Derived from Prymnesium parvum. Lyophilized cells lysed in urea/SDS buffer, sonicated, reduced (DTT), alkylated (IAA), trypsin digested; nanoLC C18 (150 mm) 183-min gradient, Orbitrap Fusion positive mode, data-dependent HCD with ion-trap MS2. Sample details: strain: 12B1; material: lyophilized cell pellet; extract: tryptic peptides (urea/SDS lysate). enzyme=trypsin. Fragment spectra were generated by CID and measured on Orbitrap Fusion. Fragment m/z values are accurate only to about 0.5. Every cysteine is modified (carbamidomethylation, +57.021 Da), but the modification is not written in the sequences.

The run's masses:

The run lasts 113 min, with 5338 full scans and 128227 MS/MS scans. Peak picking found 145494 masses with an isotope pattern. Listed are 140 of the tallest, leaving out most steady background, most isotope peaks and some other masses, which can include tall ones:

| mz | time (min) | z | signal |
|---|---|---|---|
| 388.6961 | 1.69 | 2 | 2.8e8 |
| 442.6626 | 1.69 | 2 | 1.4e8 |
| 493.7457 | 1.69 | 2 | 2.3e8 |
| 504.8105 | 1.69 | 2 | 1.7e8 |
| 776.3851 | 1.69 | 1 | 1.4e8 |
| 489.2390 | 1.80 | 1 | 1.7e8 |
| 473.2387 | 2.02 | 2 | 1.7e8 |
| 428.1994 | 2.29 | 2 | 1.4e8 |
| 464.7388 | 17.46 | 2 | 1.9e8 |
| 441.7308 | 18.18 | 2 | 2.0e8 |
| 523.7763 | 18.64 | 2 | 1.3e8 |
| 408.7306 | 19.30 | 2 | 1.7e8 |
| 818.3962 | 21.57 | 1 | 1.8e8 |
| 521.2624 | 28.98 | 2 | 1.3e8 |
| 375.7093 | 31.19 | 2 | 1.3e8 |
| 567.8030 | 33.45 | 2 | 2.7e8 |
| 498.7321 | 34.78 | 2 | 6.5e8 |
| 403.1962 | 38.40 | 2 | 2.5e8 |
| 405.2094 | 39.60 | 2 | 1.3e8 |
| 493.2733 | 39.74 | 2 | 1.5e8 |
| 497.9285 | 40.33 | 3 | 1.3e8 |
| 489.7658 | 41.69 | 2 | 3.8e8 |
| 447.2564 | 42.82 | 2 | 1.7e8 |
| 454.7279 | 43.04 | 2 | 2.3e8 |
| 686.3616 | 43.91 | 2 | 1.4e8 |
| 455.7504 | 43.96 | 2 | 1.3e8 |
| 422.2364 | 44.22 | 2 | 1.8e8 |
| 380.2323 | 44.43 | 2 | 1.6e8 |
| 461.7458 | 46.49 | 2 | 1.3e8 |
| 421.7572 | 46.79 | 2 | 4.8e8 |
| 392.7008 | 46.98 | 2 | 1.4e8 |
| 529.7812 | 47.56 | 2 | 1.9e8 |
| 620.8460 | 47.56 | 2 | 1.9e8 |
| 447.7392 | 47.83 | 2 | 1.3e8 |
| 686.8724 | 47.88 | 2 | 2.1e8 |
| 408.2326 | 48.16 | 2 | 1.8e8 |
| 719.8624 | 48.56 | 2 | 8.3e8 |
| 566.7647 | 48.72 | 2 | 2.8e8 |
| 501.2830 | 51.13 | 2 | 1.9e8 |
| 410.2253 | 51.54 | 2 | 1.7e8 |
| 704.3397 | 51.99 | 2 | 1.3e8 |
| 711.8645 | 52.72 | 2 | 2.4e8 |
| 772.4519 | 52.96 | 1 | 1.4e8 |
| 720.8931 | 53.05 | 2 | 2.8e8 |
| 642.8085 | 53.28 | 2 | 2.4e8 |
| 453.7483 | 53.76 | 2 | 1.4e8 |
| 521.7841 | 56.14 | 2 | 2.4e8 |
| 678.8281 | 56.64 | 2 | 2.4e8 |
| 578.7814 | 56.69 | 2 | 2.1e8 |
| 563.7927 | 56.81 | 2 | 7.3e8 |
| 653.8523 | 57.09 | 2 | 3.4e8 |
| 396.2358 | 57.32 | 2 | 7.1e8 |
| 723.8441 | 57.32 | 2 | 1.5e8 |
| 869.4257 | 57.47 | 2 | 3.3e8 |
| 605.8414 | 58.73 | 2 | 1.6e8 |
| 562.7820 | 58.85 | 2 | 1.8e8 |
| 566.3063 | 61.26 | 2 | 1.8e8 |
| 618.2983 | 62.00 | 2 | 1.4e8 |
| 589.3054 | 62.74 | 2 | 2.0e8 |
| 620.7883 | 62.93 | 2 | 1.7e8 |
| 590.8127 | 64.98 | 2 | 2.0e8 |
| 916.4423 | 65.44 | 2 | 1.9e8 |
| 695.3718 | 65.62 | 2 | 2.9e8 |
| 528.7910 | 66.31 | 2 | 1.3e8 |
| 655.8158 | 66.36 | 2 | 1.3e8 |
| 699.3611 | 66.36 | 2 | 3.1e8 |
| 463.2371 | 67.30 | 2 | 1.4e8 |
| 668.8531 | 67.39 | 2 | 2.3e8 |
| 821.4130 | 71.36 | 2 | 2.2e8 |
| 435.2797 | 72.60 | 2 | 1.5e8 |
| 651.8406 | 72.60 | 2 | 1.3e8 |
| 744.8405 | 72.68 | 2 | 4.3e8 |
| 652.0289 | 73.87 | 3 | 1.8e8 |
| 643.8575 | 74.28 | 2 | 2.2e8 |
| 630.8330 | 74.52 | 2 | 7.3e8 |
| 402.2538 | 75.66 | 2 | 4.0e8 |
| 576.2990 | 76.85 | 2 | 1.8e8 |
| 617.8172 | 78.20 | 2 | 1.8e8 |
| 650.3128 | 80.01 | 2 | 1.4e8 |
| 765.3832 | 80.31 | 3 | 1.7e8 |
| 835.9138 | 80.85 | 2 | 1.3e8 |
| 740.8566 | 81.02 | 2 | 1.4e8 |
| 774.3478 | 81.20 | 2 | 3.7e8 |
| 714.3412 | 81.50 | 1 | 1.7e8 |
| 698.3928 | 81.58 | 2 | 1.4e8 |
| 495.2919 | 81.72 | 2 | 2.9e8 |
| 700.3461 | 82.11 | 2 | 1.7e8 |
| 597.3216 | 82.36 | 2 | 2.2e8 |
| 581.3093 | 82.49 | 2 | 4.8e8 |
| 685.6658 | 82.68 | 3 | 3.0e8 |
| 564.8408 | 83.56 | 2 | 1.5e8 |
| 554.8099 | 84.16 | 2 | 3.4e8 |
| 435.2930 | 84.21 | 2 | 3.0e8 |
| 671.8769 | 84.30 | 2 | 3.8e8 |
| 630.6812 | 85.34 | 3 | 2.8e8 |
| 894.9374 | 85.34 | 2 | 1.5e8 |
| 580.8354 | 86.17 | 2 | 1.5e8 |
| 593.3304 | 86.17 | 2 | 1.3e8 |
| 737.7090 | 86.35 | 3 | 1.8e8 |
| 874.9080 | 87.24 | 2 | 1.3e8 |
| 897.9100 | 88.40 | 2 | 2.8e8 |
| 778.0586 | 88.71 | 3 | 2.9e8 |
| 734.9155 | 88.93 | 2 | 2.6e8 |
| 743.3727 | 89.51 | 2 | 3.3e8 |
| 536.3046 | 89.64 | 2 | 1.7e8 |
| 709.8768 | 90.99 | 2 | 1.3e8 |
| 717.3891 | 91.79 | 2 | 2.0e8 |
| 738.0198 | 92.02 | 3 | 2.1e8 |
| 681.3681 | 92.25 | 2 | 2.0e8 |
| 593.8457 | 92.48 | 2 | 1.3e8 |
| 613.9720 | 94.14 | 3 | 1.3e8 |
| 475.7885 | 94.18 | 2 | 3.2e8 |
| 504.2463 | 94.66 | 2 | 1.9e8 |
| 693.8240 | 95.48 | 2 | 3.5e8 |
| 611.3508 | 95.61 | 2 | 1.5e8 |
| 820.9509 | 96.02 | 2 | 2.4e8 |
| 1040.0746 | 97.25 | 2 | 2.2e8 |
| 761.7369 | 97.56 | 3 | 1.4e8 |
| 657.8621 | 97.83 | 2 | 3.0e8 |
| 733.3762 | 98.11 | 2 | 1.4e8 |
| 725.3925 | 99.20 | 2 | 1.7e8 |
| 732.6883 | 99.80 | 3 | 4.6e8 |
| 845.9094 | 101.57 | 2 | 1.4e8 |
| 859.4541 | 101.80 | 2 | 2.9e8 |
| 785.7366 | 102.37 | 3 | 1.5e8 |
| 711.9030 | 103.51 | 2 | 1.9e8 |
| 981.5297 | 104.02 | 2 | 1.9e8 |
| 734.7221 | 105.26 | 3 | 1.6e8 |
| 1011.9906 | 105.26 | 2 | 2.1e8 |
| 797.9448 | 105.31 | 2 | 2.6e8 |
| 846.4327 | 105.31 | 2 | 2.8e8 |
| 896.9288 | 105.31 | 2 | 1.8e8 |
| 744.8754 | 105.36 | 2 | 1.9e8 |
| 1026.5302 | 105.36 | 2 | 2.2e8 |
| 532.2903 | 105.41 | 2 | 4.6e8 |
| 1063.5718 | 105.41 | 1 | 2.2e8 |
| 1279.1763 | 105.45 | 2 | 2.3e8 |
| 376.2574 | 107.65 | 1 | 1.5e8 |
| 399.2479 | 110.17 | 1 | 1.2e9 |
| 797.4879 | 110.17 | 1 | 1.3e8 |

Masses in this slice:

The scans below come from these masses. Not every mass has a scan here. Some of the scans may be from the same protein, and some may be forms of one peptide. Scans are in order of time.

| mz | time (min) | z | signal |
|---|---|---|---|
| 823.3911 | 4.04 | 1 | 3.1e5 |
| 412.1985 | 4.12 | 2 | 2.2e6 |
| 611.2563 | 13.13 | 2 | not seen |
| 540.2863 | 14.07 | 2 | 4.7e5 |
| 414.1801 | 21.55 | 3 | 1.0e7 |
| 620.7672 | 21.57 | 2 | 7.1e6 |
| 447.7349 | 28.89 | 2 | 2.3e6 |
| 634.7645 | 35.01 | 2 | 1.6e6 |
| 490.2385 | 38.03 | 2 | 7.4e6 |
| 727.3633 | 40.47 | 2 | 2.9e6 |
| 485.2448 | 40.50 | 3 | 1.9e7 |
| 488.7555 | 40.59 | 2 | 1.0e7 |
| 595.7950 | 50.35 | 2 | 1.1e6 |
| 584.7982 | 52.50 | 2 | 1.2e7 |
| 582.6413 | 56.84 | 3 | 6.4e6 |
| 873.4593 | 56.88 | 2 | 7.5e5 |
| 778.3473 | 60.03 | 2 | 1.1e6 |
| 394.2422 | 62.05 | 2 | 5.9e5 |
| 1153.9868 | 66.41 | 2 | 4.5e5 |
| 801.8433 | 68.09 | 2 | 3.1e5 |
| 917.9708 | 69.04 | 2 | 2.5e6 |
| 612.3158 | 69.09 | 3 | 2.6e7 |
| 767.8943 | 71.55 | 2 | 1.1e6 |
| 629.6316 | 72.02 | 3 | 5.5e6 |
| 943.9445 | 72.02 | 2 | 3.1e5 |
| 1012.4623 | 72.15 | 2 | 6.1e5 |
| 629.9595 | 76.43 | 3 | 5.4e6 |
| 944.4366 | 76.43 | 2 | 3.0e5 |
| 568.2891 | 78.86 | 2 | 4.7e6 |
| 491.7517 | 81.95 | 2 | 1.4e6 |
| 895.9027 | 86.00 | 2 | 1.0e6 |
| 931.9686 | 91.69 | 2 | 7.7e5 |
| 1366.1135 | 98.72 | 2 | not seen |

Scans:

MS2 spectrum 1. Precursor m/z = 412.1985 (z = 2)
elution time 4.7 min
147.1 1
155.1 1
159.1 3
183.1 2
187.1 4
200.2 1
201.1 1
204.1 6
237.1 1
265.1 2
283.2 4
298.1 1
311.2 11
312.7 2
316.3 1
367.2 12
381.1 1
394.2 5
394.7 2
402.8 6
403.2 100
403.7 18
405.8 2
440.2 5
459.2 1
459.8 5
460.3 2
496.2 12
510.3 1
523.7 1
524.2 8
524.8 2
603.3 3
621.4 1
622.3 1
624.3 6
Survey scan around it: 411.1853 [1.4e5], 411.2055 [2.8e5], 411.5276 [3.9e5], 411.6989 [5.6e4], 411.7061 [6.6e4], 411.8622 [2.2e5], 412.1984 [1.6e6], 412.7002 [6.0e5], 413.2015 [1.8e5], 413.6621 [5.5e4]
Fragment ions:
- 204.1: y2
- 367.2: y3
- 496.2: y4
- 624.3: y6
- 312.7: y6++
- 187.1: y2-NH3
- 311.2: b4-NH3
- 440.2: b5-NH3
- 603.3: b6-NH3
- 403.2: precursor-H2O++
Proposed peptides:
  QAGAEYGK	99%
Source protein: PseI/NeuA/B-like domain-containing protein (AB1Y20_020291, A0AB34JWN8)

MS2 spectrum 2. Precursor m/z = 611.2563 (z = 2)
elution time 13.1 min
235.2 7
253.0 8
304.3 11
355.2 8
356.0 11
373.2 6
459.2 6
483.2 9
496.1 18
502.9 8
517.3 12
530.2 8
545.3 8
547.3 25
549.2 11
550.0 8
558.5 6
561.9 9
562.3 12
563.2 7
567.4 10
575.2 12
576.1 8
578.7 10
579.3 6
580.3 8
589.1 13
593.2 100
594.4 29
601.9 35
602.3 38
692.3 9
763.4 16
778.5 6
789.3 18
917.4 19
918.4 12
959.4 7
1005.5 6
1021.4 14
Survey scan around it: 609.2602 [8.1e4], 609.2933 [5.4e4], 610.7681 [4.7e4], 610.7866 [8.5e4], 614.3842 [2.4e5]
Fragment ions:
- 692.3: y6
- 763.4: y7
- 1021.4: y9
- 459.2: b4
- 530.2: b5
- 917.4: b8
- 545.3: y5-H2O
- 373.2: y7-H2O++
- 602.3: precursor-H2O++
- 918.4: b8 isotope
Proposed peptides:
  AEEEAEEEASK	99%
Source protein: C2 domain-containing protein (AB1Y20_005430, A0AB34J496)

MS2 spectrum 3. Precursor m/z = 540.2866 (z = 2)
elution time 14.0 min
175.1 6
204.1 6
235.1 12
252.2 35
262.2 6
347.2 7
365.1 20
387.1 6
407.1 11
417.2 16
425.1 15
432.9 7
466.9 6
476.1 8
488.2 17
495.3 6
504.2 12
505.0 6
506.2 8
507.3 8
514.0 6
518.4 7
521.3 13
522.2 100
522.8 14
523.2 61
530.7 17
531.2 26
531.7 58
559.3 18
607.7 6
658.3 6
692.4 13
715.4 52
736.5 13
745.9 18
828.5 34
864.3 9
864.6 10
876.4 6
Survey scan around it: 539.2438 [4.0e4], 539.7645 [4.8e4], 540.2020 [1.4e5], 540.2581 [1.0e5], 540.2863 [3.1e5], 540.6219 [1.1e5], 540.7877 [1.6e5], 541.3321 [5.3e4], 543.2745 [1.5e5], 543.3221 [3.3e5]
Fragment ions:
- 175.1: y1
- 417.2: y5
- 488.2: y6
- 559.3: y7
- 658.3: y8
- 715.4: y9
- 828.5: y10
- 252.2: b2
- 365.1: b3
- 521.3: b5
- 235.1: b2-NH3
- 347.2: b3-H2O
- 504.2: b5-NH3
- 692.4: a8
- 531.7: precursor-H2O++
Proposed peptides:
  NHLGVAAGGGAR	99%
Source protein: Alpha-L-arabinofuranosidase B catalytic domain-containing protein (AB1Y20_008860, A0AB34IRQ4)

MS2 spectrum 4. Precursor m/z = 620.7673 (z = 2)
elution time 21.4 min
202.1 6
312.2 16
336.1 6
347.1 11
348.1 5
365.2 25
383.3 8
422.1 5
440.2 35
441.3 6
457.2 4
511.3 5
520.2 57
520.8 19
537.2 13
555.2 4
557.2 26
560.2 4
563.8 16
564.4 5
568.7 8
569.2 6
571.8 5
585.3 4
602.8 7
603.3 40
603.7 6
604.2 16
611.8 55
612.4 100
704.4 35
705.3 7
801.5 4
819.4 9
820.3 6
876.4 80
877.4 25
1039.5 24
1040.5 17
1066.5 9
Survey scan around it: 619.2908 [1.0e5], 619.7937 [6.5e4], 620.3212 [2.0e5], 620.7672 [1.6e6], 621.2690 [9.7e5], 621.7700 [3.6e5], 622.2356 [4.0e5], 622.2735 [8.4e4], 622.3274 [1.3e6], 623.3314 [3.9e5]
Fragment ions:
- 312.2: y2
- 383.3: y3
- 440.2: y4
- 603.3: y5
- 704.4: y6
- 819.4: y7
- 876.4: y8
- 1039.5: y9
- 563.8: y10++
- 202.1: b2
- 365.2: b3
- 422.1: b4
- 537.2: b5
- 1066.5: b10
- 585.3: y5-H2O
- 511.3: y9-H2O++
- 347.1: b3-H2O
- 520.2: y9++ or b5-NH3
- 611.8: precursor-H2O++
- 441.3: y4 isotope
- 705.3: y6 isotope
- 820.3: y7 isotope
- 877.4: y8 isotope
- 1040.5: y9 isotope
Proposed peptides:
  NSYGDTYGAHR	99%
Source protein: PseI/NeuA/B-like domain-containing protein (AB1Y20_020291, A0AB34JWN8)

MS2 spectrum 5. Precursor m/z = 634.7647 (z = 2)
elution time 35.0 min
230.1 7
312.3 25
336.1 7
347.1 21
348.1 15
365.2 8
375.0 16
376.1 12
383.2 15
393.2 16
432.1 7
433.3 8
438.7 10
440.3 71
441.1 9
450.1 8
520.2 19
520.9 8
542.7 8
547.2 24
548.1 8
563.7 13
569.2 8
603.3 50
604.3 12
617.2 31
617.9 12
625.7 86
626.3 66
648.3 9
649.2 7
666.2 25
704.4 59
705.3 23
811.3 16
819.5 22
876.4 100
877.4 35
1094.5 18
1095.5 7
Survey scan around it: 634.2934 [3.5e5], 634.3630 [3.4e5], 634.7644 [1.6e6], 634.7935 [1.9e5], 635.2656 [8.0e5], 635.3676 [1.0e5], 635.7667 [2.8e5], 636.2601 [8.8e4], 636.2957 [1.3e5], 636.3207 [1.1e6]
Against scan 4, this peptide measures about 27.99 Da heavier. Shared peaks include that scan's y2, y3, y4, y5, y6, y7, y8 and y10++. Moved by the same mass: that scan's b2 to 230.1, b3 to 393.2, b4 to 450.1, b10 to 1094.5.
Fragment ions:
- 312.3: y2
- 383.2: y3
- 440.3: y4
- 603.3: y5
- 704.4: y6
- 819.5: y7
- 876.4: y8
- 438.7: y8++
- 520.2: y9++
- 563.7: y10++
- 230.1: b2
- 393.2: b3
- 450.1: b4
- 666.2: b6
- 1094.5: b10
- 375.0: b3-H2O
- 432.1: b4-H2O
- 433.3: b4-NH3
- 547.2: b5-H2O
- 648.3: b6-H2O
- 811.3: b7-H2O
- 365.2: a3
- 625.7: precursor-H2O++
- 441.1: y4 isotope
- 548.1: b5-H2O isotope
- 604.3: y5 isotope
- 705.3: y6 isotope
- 877.4: y8 isotope
- 1095.5: b10 isotope
Proposed peptides:
  (+27.99)-NSYGDTYGAHR	90%
Source protein: PseI/NeuA/B-like domain-containing protein (AB1Y20_020291, A0AB34JWN8)

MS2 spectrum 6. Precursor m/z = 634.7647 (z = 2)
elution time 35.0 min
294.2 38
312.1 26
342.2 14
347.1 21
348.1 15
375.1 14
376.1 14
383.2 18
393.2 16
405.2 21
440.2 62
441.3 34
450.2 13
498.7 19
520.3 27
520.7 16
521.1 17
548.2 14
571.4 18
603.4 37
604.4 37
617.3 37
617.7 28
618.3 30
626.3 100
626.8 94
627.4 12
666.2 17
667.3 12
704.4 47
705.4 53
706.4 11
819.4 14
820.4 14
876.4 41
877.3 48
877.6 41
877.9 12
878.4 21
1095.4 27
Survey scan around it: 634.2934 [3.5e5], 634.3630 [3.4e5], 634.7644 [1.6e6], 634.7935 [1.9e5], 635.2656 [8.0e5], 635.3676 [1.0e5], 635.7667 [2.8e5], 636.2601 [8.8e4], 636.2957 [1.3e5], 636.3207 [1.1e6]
The same precursor as scan 5 and at about the same time. Shared peaks include that scan's y2, y3, y4, y5, y6, y7, y8 and y9++.
Fragment ions:
- 312.1: y2
- 383.2: y3
- 440.2: y4
- 603.4: y5
- 704.4: y6
- 819.4: y7
- 876.4: y8
- 520.3: y9++
- 393.2: b3
- 450.2: b4
- 666.2: b6
- 294.2: y2-H2O
- 375.1: b3-H2O
Proposed peptides:
  (+27.99)-NSYGDTYGAHR	85%
Source protein: PseI/NeuA/B-like domain-containing protein (AB1Y20_020291, A0AB34JWN8)

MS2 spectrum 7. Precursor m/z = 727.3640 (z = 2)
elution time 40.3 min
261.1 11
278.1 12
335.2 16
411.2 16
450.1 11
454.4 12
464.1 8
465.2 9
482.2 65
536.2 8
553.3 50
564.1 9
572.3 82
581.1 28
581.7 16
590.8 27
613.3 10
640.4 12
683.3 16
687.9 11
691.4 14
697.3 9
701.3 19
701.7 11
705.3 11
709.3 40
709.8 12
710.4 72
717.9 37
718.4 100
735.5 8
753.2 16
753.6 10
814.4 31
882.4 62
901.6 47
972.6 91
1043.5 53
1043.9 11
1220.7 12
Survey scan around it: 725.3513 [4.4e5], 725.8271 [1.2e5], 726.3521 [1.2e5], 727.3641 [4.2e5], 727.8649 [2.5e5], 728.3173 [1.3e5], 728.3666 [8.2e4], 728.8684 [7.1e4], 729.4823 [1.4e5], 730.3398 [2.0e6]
Fragment ions:
- 572.3: y6
- 701.3: y7
- 814.4: y8
- 901.6: y9
- 972.6: y10
- 1043.5: y11
- 590.8: y12++
- 411.2: b4
- 482.2: b5
- 553.3: b6
- 640.4: b7
- 882.4: b9
- 1220.7: b13
- 683.3: y7-H2O
- 464.1: b5-H2O
- 465.2: b5-NH3
- 536.2: b6-NH3
- 718.4: precursor-H2O++
Proposed peptides:
  GTDHAASLEPAGLSK	99%
Source protein: PseI/NeuA/B-like domain-containing protein (AB1Y20_020291, A0AB34JWN8)

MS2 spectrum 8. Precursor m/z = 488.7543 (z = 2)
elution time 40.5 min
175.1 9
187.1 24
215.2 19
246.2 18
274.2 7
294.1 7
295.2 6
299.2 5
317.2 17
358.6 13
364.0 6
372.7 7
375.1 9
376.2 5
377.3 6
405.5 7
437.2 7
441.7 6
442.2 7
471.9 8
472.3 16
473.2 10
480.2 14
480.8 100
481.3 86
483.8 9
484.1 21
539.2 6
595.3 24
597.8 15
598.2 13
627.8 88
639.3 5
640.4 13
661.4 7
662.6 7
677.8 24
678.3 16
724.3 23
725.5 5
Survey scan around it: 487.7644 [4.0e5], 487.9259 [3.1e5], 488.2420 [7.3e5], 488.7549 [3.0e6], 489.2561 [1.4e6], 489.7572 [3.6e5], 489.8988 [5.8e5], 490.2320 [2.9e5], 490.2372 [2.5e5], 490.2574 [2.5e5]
Fragment ions: none made
Proposed peptides: not identified

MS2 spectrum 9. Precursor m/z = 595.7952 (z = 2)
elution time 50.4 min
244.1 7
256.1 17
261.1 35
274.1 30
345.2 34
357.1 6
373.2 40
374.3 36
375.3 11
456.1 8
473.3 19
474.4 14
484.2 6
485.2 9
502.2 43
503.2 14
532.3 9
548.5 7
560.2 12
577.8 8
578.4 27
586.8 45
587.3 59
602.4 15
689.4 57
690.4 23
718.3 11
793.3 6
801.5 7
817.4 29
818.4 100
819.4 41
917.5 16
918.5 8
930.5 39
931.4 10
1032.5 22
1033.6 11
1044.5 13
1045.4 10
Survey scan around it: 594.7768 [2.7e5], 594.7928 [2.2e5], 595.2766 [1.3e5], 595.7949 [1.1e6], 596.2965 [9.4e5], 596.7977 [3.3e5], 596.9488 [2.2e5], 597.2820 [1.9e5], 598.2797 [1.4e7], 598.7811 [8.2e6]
Fragment ions:
- 261.1: y2
- 374.3: y3
- 473.3: y4
- 602.4: y5
- 689.4: y6
- 818.4: y7
- 917.5: y8
- 1032.5: y9
- 560.2: y10++
- 274.1: b3
- 373.2: b4
- 502.2: b5
- 718.3: b7
- 817.4: b8
- 930.5: b9
- 1044.5: b10
- 244.1: y2-NH3
- 357.1: y3-NH3
- 801.5: y7-NH3
- 256.1: b3-H2O
- 484.2: b5-H2O
- 345.2: y6++ or a4
- 586.8: precursor-H2O++
- 375.3: y3 isotope
- 503.2: b5 isotope
- 690.4: y6 isotope
- 819.4: y7 isotope
- 918.5: y8 isotope
- 931.4: b9 isotope
- 1033.6: y9 isotope
- 1045.4: b10 isotope
Proposed peptides:
  ASDVESEVLNK	99%
Source protein: Calx-beta domain-containing protein (AB1Y20_004853, A0AB34J0D9)

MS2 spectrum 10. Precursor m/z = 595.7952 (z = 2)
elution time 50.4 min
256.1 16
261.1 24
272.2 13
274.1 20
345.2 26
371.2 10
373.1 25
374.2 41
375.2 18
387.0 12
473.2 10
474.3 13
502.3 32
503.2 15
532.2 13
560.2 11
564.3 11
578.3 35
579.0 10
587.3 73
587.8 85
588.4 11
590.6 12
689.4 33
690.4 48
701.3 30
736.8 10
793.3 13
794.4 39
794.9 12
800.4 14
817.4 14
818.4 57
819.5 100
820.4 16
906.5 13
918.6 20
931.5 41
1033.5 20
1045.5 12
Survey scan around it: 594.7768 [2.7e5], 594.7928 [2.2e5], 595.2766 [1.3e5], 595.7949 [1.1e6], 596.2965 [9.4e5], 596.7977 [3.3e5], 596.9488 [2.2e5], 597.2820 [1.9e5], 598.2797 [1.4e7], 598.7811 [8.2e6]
The same precursor as scan 9 and at about the same time. Recurring here: that scan's b5, b8, y2, y3, y4, y6, y7 and y10++.
Fragment ions:
- 261.1: y2
- 374.2: y3
- 473.2: y4
- 689.4: y6
- 818.4: y7
- 560.2: y10++
- 274.1: b3
- 373.1: b4
- 502.3: b5
- 817.4: b8
- 800.4: y7-H2O
- 256.1: b3-H2O
- 345.2: y6++ or a4
Proposed peptides:
  ASDVESEVLNK	99%
Source protein: Calx-beta domain-containing protein (AB1Y20_004853, A0AB34J0D9)

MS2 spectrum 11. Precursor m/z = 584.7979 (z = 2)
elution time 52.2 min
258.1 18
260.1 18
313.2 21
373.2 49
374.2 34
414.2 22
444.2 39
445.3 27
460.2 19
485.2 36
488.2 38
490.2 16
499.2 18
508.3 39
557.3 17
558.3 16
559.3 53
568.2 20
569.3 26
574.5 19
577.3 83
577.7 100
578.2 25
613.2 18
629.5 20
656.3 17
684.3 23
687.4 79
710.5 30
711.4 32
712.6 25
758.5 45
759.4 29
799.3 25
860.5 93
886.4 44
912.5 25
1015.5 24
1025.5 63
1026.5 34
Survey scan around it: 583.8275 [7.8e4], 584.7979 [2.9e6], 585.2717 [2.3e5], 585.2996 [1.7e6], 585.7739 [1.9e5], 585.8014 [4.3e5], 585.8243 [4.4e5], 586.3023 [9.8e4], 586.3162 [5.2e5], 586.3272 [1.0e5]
Fragment ions: none made
Proposed peptides: no confident match

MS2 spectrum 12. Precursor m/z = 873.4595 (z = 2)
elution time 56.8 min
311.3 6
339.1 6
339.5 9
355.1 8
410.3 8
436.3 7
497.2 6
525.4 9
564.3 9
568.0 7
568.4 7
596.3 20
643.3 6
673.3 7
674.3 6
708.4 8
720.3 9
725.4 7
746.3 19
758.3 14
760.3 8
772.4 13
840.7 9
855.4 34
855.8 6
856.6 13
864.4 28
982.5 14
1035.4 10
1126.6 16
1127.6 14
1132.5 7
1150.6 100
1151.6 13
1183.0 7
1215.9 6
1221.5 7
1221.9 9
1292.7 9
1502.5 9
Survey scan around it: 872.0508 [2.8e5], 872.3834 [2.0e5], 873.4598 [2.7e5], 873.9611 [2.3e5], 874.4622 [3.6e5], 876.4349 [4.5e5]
Fragment ions:
- 673.3: y5
- 772.4: y6
- 982.5: y8
- 1150.6: y10
- 1221.9: y11
- 1292.7: y12
- 339.1: b3
- 525.4: b5
- 596.3: b6
- 355.1: y3-H2O
- 1132.5: y10-H2O
- 436.3: b4-H2O
- 746.3: b8-H2O
- 311.3: a3
- 497.2: a5
- 568.4: a6
- 864.4: precursor-H2O++
- 1151.6: y10 isotope
Proposed peptides:
  (-17.03)-QKVDAAPAPIVYHEPK	99%
Source protein: PseI/NeuA/B-like domain-containing protein (AB1Y20_020291, A0AB34JWN8)

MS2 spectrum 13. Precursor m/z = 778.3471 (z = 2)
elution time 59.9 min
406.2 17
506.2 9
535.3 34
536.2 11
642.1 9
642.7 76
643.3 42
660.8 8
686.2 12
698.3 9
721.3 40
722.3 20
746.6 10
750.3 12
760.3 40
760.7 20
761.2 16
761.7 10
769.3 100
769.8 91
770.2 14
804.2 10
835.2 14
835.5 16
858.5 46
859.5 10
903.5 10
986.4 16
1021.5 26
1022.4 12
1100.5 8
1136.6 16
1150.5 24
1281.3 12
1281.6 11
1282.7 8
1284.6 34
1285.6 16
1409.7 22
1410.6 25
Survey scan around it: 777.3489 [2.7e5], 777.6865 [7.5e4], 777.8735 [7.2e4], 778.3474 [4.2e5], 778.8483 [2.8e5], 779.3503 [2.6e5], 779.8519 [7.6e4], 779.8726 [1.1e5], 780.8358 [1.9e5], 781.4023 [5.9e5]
Fragment ions:
- 406.2: y3
- 535.3: y4
- 721.3: y5
- 858.5: y6
- 986.4: y7
- 1100.5: y8
- 1284.6: y10
- 642.7: y10++
- 686.2: y11++
- 698.3: b7
- 835.5: b8
- 1021.5: b9
- 1150.5: b10
- 1281.6: b11
- 1409.7: b12
- 1410.6: y12-H2O
- 769.3: precursor-H2O++
- 536.2: y4 isotope
- 722.3: y5 isotope
- 859.5: y6 isotope
- 1022.4: b9 isotope
- 1282.7: b11 isotope
- 1285.6: y10 isotope
Proposed peptides:
  (+27.99)-VGSPSNQHWEMQK	85%
Source protein: PseI/NeuA/B-like domain-containing protein (AB1Y20_020291, A0AB34JWN8)

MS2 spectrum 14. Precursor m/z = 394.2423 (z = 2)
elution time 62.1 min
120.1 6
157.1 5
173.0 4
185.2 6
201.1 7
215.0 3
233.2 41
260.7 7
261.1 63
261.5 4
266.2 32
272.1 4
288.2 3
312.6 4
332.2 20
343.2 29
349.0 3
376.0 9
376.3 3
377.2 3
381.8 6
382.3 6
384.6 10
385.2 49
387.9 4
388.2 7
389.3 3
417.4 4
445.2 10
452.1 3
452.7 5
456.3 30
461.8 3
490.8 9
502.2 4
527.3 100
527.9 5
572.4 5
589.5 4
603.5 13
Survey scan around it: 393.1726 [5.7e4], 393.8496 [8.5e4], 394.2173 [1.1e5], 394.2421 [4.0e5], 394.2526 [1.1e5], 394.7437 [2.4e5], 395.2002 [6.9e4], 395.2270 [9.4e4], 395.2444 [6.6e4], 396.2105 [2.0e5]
Fragment ions:
- 272.1: y2
- 343.2: y3
- 456.3: y4
- 527.3: y5
- 261.1: b2
- 332.2: b3
- 445.2: b4
- 157.1: y1-H2O
- 233.2: a2
- 385.2: precursor-H2O++
- 120.1: imm. F
Proposed peptides:
  LFAIAPR	60%
  FLAALPR	5%
The fragments do not clearly separate these candidates.
Source protein: Phosphatidylinositol 3-kinase (AB1Y20_019225, A0AB34JR45), if the peptide is right

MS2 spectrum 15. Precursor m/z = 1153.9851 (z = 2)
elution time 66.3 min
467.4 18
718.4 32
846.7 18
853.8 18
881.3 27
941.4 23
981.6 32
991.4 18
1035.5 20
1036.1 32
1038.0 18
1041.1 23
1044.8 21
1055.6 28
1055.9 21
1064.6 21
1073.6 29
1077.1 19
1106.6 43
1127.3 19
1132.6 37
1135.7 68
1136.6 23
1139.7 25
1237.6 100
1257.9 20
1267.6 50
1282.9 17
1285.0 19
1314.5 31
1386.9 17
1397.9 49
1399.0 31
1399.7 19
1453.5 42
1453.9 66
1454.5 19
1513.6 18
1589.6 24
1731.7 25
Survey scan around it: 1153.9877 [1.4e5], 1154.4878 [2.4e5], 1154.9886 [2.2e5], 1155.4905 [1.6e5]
Fragment ions:
- 718.4: y6
- 881.3: y7
- 1237.6: y11
- 1453.9: y13
- 1731.7: y15
- 1044.8: y18++
- 941.4: b8
- 1589.6: b14
- 1035.5: y9-H2O
- 1036.1: y18-H2O++
Proposed peptides:
  AFDNQDYSESPATYEQTNAR	90%
Source protein: Peptidyl-prolyl cis-trans isomerase (AB1Y20_006598, A0AB34J126)

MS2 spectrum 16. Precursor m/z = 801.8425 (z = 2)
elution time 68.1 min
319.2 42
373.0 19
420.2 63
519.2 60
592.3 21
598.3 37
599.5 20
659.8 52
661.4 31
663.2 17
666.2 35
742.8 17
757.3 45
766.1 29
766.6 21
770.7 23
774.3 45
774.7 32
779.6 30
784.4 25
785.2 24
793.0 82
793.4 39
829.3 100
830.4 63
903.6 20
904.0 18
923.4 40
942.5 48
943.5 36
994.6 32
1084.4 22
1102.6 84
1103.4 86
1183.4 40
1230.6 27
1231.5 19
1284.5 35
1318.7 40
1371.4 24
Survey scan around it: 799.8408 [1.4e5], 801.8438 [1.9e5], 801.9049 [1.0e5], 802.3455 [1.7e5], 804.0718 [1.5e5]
Fragment ions:
- 319.2: y3
- 420.2: y4
- 519.2: y5
- 666.2: y6
- 829.3: y7
- 942.5: y8
- 1102.6: y9
- 1230.6: y10
- 373.0: b4
- 661.4: b6
- 774.3: b7
- 1084.4: b9
- 1183.4: b10
- 1284.5: b11
- 1371.4: b12
- 793.0: precursor-H2O++
- 830.4: y7 isotope
- 943.5: y8 isotope
- 1231.5: y10 isotope
Proposed peptides:
  GDEAQCIYM(+15.99)VTSGR	99%
Source protein: Alpha-L-arabinofuranosidase B catalytic domain-containing protein (AB1Y20_008860, A0AB34IRQ4)

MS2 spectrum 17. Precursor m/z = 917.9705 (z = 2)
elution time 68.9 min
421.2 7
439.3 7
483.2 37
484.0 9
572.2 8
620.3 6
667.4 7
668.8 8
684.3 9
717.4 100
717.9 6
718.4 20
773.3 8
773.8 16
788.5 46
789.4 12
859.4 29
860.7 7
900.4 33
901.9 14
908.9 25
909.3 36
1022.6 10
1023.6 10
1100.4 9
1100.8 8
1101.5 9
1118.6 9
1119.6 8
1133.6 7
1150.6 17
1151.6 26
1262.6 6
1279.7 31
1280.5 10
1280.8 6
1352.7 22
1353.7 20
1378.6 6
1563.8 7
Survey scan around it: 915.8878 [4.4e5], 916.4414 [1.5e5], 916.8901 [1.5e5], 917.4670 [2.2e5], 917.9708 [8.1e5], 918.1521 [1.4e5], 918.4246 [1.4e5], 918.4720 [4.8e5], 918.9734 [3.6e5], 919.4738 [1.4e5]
Fragment ions:
- 483.2: y4
- 620.3: y5
- 717.4: y6
- 788.5: y7
- 859.4: y8
- 1022.6: y9
- 1150.6: y10
- 1279.7: y11
- 1378.6: y12
- 1118.6: b10
- 1352.7: b12
- 1563.8: b14
- 1133.6: y10-NH3
- 1262.6: y11-NH3
- 439.3: b4-H2O
- 667.4: b6-H2O
- 909.3: precursor-H2O++
- 484.0: y4 isotope
- 789.4: y7 isotope
- 1119.6: b10 isotope
- 1353.7: b12 isotope
Proposed peptides:
  ELLTVEQYAAPHPNPR	99%
Source protein: PseI/NeuA/B-like domain-containing protein (AB1Y20_020291, A0AB34JWN8)

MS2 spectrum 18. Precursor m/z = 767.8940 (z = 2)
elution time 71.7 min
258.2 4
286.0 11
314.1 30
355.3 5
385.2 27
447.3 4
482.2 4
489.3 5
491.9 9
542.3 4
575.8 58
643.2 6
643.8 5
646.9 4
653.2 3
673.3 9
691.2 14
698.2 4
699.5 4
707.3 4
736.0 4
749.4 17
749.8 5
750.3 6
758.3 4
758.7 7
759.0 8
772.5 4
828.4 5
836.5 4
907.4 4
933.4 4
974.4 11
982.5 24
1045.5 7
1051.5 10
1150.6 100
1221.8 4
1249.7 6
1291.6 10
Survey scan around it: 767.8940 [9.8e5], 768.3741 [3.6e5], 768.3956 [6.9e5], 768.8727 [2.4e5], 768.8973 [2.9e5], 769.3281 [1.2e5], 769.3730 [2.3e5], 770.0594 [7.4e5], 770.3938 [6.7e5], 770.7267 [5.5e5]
Compared with scan 12, this peptide measures about 211.13 Da lighter. Recurring here: that scan's y5, y6, y8, y10 and y11. Moved by the same mass: scan 12's b5 to 314.1 (b3 here), b6 to 385.2 (b4 here).
Fragment ions:
- 673.3: y5
- 772.5: y6
- 982.5: y8
- 491.9: y8++
- 1150.6: y10
- 575.8: y10++
- 1221.8: y11
- 314.1: b3
- 385.2: b4
- 482.2: b5
- 1291.6: b12
- 355.3: y3-H2O
- 286.0: a3
- 759.0: precursor-H2O++
Proposed peptides:
  (+27.99)-VDAAPAPIVYHEPK	90%
Source protein: PseI/NeuA/B-like domain-containing protein (AB1Y20_020291, A0AB34JWN8)

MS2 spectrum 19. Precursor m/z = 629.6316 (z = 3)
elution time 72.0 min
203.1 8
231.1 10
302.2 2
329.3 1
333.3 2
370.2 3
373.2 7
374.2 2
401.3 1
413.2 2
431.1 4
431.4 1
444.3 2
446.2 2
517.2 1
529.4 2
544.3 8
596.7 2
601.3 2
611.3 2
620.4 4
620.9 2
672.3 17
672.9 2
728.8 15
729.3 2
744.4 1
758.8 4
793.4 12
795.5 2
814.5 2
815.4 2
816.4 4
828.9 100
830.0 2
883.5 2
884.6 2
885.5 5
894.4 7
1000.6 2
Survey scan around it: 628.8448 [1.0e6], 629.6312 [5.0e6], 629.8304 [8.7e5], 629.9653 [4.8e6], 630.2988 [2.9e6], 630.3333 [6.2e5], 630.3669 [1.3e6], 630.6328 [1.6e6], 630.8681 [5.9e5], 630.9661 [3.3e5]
Fragment ions:
- 672.3: y12++
- 728.8: y13++
- 793.4: y14++
- 828.9: y15++
- 894.4: y16++
- 596.7: y16+++
- 231.1: b2
- 302.2: b3
- 431.1: b4
- 544.3: b5
- 885.5: y16-H2O++
- 413.2: b4-H2O
- 203.1: a2
Proposed peptides:
  VMAEIGCNHMGNLEIAK	90%
Source protein: PseI/NeuA/B-like domain-containing protein (AB1Y20_020291, A0AB34JWN8)

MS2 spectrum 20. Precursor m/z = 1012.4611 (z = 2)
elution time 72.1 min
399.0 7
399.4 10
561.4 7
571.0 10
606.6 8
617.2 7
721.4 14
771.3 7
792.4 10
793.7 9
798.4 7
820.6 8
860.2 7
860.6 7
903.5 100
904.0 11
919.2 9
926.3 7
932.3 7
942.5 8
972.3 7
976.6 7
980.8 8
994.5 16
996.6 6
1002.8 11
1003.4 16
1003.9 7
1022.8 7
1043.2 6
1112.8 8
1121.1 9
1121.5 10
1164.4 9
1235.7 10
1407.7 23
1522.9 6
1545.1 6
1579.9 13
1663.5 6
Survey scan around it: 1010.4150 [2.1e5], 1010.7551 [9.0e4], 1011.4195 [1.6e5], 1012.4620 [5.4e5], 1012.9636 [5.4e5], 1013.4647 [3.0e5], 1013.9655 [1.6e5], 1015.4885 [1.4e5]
Fragment ions:
- 561.4: y5
- 721.4: y6
- 820.6: y7
- 1164.4: y10
- 1235.7: y11
- 1407.7: y13
- 1522.9: y14
- 1579.9: y15
- 903.5: y17++
- 617.2: b6
- 860.2: b9
- 1663.5: b16
- 771.3: b8-H2O
- 1003.4: precursor-H2O++
Proposed peptides:
  FAPEGDGDAESQVCTVTIK	99%
Source protein: Calx-beta domain-containing protein (AB1Y20_004853, A0AB34J0D9)

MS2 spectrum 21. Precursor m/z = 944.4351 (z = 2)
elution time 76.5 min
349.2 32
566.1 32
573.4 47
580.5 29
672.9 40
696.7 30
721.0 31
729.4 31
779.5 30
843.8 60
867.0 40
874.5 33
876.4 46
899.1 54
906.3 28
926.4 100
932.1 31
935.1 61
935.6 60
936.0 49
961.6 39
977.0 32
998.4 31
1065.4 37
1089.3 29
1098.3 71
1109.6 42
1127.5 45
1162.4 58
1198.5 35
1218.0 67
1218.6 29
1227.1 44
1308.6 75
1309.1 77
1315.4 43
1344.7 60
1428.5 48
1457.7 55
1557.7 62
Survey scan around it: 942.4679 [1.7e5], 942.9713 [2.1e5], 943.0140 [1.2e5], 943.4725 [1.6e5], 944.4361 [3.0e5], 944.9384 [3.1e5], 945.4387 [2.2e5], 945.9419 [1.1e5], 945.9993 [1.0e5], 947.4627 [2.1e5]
Fragment ions:
- 573.4: y5
- 876.4: y8
- 1127.5: y10
- 1344.7: y12
- 672.9: y12++
- 1457.7: y13
- 729.4: y13++
- 1315.4: b12
- 1428.5: b13
- 1557.7: b14
- 779.5: b14++
- 935.1: precursor-H2O++
Proposed peptides:
  VMAEIGCNHMGDLEIAK	85%
Source protein: PseI/NeuA/B-like domain-containing protein (AB1Y20_020291, A0AB34JWN8) (or a close relative)

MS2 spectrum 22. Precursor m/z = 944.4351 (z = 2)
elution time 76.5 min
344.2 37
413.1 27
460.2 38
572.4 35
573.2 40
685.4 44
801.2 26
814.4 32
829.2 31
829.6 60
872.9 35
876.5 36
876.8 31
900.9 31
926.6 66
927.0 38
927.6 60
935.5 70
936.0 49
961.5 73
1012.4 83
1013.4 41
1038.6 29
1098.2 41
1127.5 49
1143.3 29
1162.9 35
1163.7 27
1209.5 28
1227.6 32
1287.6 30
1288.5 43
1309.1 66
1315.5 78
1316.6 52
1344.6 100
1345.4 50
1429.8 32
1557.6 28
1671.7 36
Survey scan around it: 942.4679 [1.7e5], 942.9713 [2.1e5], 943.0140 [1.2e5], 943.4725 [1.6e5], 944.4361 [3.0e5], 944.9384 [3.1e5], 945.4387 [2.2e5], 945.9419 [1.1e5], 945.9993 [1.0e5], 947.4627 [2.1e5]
The same precursor as scan 21 and at about the same time. Shared peaks include scan 21's b12, b14, y5, y8, y10 and y12.
Fragment ions:
- 460.2: y4
- 573.2: y5
- 876.5: y8
- 1013.4: y9
- 1127.5: y10
- 1287.6: y11
- 1344.6: y12
- 829.6: y15++
- 1012.4: b9
- 1143.3: b10
- 572.4: b10++
- 1315.5: b12
- 1557.6: b14
- 413.1: b4-H2O
- 935.5: precursor-H2O++
- 1316.6: b12 isotope
- 1345.4: y12 isotope
Proposed peptides:
  VMAEIGCNHMGDLEIAK	99%
Source protein: PseI/NeuA/B-like domain-containing protein (AB1Y20_020291, A0AB34JWN8) (or a close relative)

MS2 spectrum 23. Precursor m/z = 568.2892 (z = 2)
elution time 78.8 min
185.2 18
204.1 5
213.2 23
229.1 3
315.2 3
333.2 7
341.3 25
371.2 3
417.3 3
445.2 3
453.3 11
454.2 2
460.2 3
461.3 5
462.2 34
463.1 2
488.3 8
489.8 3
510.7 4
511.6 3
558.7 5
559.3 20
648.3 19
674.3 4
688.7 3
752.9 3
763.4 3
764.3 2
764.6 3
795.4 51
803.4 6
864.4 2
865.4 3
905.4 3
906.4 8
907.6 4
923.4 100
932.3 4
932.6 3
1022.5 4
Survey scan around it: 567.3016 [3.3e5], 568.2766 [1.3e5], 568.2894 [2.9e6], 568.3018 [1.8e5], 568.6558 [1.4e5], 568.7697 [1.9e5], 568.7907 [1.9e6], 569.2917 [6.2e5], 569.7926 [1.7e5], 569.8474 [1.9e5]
Fragment ions:
- 204.1: y2
- 333.2: y3
- 462.2: y4
- 648.3: y5
- 795.4: y6
- 923.4: y7
- 1022.5: y8
- 213.2: b2
- 341.3: b3
- 488.3: b4
- 674.3: b5
- 803.4: b6
- 932.3: b7
- 315.2: y3-H2O
- 445.2: y4-NH3
- 905.4: y7-H2O
- 906.4: y7-NH3
- 453.3: y7-H2O++
- 185.2: a2
- 559.3: precursor-H2O++
- 463.1: y4 isotope
- 907.6: y7-NH3 isotope
Proposed peptides:
  IVQFWEEGK	99%
Source protein: PseI/NeuA/B-like domain-containing protein (AB1Y20_020291, A0AB34JWN8)

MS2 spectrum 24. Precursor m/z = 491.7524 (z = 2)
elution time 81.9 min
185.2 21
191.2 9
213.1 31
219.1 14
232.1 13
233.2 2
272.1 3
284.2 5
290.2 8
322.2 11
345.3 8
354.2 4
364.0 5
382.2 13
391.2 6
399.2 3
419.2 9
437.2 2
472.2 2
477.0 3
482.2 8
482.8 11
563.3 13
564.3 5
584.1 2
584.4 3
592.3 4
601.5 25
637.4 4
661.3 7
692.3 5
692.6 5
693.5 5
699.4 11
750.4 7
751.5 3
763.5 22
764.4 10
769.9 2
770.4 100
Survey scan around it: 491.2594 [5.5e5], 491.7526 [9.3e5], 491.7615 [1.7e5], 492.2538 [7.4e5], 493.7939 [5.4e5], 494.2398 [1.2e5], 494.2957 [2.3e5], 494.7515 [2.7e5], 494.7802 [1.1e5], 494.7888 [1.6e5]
Fragment ions:
- 322.2: y2
- 437.2: y3
- 584.4: y4
- 699.4: y5
- 770.4: y6
- 213.1: b2
- 284.2: b3
- 399.2: b4
- 661.3: b6
- 419.2: y3-H2O
- 185.2: a2
- 482.8: precursor-H2O++
Proposed peptides:
  VIADFDFR	99%
Source protein: Peptidyl-prolyl cis-trans isomerase (AB1Y20_006598, A0AB34J126)

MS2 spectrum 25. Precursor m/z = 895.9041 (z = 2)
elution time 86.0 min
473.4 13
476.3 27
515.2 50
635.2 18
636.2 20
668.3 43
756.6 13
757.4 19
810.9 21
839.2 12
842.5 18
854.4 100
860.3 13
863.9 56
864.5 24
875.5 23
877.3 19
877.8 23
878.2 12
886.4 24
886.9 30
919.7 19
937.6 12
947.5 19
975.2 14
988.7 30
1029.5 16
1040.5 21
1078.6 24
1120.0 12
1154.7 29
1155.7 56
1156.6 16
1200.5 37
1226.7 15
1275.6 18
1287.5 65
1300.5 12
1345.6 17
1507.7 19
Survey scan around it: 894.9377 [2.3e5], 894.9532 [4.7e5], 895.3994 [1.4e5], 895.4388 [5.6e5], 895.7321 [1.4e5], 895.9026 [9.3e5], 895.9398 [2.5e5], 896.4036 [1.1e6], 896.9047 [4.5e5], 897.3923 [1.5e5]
Fragment ions:
- 668.3: y6
- 854.4: y7
- 1040.5: y9
- 1200.5: y10
- 1287.5: y11
- 1507.7: y13
- 810.9: y14++
- 937.6: b9
- 476.3: a5
- 886.9: precursor-H2O++
Proposed peptides:
  IGLGYSCSVWDM(+15.99)TSAK	99%
Source protein: PseI/NeuA/B-like domain-containing protein (AB1Y20_020291, A0AB34JWN8)

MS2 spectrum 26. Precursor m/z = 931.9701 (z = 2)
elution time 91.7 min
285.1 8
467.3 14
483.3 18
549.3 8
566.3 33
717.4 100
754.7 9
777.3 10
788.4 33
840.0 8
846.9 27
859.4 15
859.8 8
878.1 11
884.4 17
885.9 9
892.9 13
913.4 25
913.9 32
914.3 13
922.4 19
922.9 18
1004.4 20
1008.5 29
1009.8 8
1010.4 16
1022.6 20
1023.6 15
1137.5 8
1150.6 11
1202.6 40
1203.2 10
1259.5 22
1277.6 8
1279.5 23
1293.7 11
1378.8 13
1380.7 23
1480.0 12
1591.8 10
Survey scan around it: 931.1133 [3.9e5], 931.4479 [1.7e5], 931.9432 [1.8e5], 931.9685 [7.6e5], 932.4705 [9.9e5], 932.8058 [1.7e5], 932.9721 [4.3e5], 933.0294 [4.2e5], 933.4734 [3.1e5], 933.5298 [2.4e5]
Relative to scan 17, this peptide measures about 28.00 Da heavier. The peaks in common include that scan's y4, y6, y7, y8, y9, y10, y11 and y12. Moved by the same mass: that scan's b12 to 1380.7, b14 to 1591.8.
Fragment ions:
- 483.3: y4
- 717.4: y6
- 788.4: y7
- 859.4: y8
- 1022.6: y9
- 1150.6: y10
- 1279.5: y11
- 1378.8: y12
- 1480.0: y13
- 1004.4: b8
- 1380.7: b12
- 1591.8: b14
- 467.3: b4-H2O
- 566.3: b5-H2O
- 922.9: precursor-H2O++
- 1023.6: y9 isotope
Proposed peptides:
  (+27.99)-ELLTVEQYAAPHPNPR	75%
Source protein: PseI/NeuA/B-like domain-containing protein (AB1Y20_020291, A0AB34JWN8), if the peptide is right

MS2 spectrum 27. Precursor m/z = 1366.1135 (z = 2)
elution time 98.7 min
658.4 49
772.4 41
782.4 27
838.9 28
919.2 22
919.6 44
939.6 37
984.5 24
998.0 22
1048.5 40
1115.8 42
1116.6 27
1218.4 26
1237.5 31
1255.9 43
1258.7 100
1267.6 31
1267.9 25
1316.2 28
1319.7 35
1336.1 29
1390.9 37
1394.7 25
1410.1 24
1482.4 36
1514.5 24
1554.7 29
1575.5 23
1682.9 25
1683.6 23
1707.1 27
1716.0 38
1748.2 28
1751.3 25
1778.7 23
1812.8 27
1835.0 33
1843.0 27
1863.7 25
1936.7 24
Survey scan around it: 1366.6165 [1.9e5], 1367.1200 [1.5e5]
Fragment ions:
- 658.4: y6
- 772.4: y7
- 919.6: y8
- 1048.5: y9
- 1319.7: y12
- 1812.8: b18
- 782.4: b9-H2O
- 1394.7: b14-H2O
Proposed peptides:
  DGSAVAPSDYTANYGTLEFNPGEVEK	90%
Source protein: Calx-beta domain-containing protein (AB1Y20_004853, A0AB34J0D9)

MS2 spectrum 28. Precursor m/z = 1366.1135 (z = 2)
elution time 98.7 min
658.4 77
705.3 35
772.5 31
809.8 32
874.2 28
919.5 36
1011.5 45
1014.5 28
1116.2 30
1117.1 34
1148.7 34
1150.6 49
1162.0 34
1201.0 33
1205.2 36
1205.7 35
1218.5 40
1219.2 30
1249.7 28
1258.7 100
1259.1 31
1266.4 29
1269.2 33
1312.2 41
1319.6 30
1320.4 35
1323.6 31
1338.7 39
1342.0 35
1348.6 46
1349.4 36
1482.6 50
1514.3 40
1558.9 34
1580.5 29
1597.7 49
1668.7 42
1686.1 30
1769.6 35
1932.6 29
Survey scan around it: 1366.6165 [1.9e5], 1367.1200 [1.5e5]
Same precursor as scan 27 and at about the same time. The peaks in common include scan 27's y6, y7, y8 and y12.
Fragment ions:
- 658.4: y6
- 772.5: y7
- 919.5: y8
- 1319.6: y12
- 1482.6: y13
- 1116.2: y20++
- 1201.0: y22++
- 1249.7: b13
Proposed peptides:
  DGSAVAPSDYTANYGTLEFNPGEVEK	90%
Source protein: Calx-beta domain-containing protein (AB1Y20_004853, A0AB34J0D9)

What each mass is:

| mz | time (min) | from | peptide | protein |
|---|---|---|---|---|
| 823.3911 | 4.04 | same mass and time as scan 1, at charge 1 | QAGAEYGK | PseI/NeuA/B-like domain-containing protein (A0AB34JWN8) |
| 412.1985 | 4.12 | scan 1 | QAGAEYGK | PseI/NeuA/B-like domain-containing protein (A0AB34JWN8) |
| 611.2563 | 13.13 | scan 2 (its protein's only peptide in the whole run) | AEEEAEEEASK | C2 domain-containing protein (A0AB34J496) (rests on one peptide) |
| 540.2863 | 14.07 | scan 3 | NHLGVAAGGGAR | Alpha-L-arabinofuranosidase B catalytic domain-containing protein (A0AB34IRQ4) |
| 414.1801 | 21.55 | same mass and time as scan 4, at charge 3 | NSYGDTYGAHR | PseI/NeuA/B-like domain-containing protein (A0AB34JWN8) |
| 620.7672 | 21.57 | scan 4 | NSYGDTYGAHR | PseI/NeuA/B-like domain-containing protein (A0AB34JWN8) |
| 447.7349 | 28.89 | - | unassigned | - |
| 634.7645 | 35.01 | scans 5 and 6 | (+27.99)-NSYGDTYGAHR | PseI/NeuA/B-like domain-containing protein (A0AB34JWN8) |
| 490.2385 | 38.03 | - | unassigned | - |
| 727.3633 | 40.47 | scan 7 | GTDHAASLEPAGLSK | PseI/NeuA/B-like domain-containing protein (A0AB34JWN8) |
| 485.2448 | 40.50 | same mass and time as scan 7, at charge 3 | GTDHAASLEPAGLSK | PseI/NeuA/B-like domain-containing protein (A0AB34JWN8) |
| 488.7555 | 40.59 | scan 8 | unassigned | - |
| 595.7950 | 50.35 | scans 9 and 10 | ASDVESEVLNK | Calx-beta domain-containing protein (A0AB34J0D9) |
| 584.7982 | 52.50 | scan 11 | unassigned | - |
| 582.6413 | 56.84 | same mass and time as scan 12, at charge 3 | (-17.03)-QKVDAAPAPIVYHEPK | PseI/NeuA/B-like domain-containing protein (A0AB34JWN8) |
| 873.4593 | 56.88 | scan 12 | (-17.03)-QKVDAAPAPIVYHEPK | PseI/NeuA/B-like domain-containing protein (A0AB34JWN8) |
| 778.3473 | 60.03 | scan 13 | (+27.99)-VGSPSNQHWEMQK | PseI/NeuA/B-like domain-containing protein (A0AB34JWN8) |
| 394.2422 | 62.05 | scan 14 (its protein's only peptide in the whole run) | LFAIAPR (uncertain) | Phosphatidylinositol 3-kinase (A0AB34JR45), if the peptide is right (rests on one peptide) |
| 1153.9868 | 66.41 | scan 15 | AFDNQDYSESPATYEQTNAR | Peptidyl-prolyl cis-trans isomerase (A0AB34J126) |
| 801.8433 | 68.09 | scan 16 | GDEAQCIYM(+15.99)VTSGR | Alpha-L-arabinofuranosidase B catalytic domain-containing protein (A0AB34IRQ4) |
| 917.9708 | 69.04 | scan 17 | ELLTVEQYAAPHPNPR | PseI/NeuA/B-like domain-containing protein (A0AB34JWN8) |
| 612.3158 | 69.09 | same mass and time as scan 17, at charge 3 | ELLTVEQYAAPHPNPR | PseI/NeuA/B-like domain-containing protein (A0AB34JWN8) |
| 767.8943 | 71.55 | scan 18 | (+27.99)-VDAAPAPIVYHEPK | PseI/NeuA/B-like domain-containing protein (A0AB34JWN8) |
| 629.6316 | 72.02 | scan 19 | VMAEIGCNHMGNLEIAK | PseI/NeuA/B-like domain-containing protein (A0AB34JWN8) |
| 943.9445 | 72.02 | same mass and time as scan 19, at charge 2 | VMAEIGCNHMGNLEIAK | PseI/NeuA/B-like domain-containing protein (A0AB34JWN8) |
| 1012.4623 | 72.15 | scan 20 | FAPEGDGDAESQVCTVTIK | Calx-beta domain-containing protein (A0AB34J0D9) |
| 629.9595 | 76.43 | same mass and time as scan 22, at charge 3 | VMAEIGCNHMGDLEIAK | PseI/NeuA/B-like domain-containing protein (A0AB34JWN8) (or a close relative) |
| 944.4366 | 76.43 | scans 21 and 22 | VMAEIGCNHMGDLEIAK | PseI/NeuA/B-like domain-containing protein (A0AB34JWN8) (or a close relative) |
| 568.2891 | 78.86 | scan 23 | IVQFWEEGK | PseI/NeuA/B-like domain-containing protein (A0AB34JWN8) |
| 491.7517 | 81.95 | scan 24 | VIADFDFR | Peptidyl-prolyl cis-trans isomerase (A0AB34J126) |
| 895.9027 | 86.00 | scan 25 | IGLGYSCSVWDM(+15.99)TSAK | PseI/NeuA/B-like domain-containing protein (A0AB34JWN8) |
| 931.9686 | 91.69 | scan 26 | (+27.99)-ELLTVEQYAAPHPNPR (uncertain) | PseI/NeuA/B-like domain-containing protein (A0AB34JWN8), if the peptide is right |
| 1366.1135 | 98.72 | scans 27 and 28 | DGSAVAPSDYTANYGTLEFNPGEVEK | Calx-beta domain-containing protein (A0AB34J0D9) |

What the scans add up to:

- Scans 1, 4, 5, 6, 7, 12, 13, 17, 18, 19, 21, 22, 23 and 25: 11 peptides of PseI/NeuA/B-like domain-containing protein (AB1Y20_020291, A0AB34JWN8). These scans cover residues 6-38, 46-53, 61-87, 107-122, 134-146, 171-179 and 256-270 of its 312 residues. 1 of the peptides could also come from a close relative. Scan 26 may belong here too.
- Scans 3 and 16: 2 peptides of Alpha-L-arabinofuranosidase B catalytic domain-containing protein (AB1Y20_008860, A0AB34IRQ4). These scans cover residues 99-110 and 153-166 of its 341 residues.
- Scans 9, 10, 20, 27 and 28: 3 peptides of Calx-beta domain-containing protein (AB1Y20_004853, A0AB34J0D9). These scans cover residues 382-392, 557-582 and 613-631 of its 895 residues.
- Scans 15 and 24: 2 peptides of Peptidyl-prolyl cis-trans isomerase (AB1Y20_006598, A0AB34J126). These scans cover residues 45-64 and 171-178 of its 231 residues.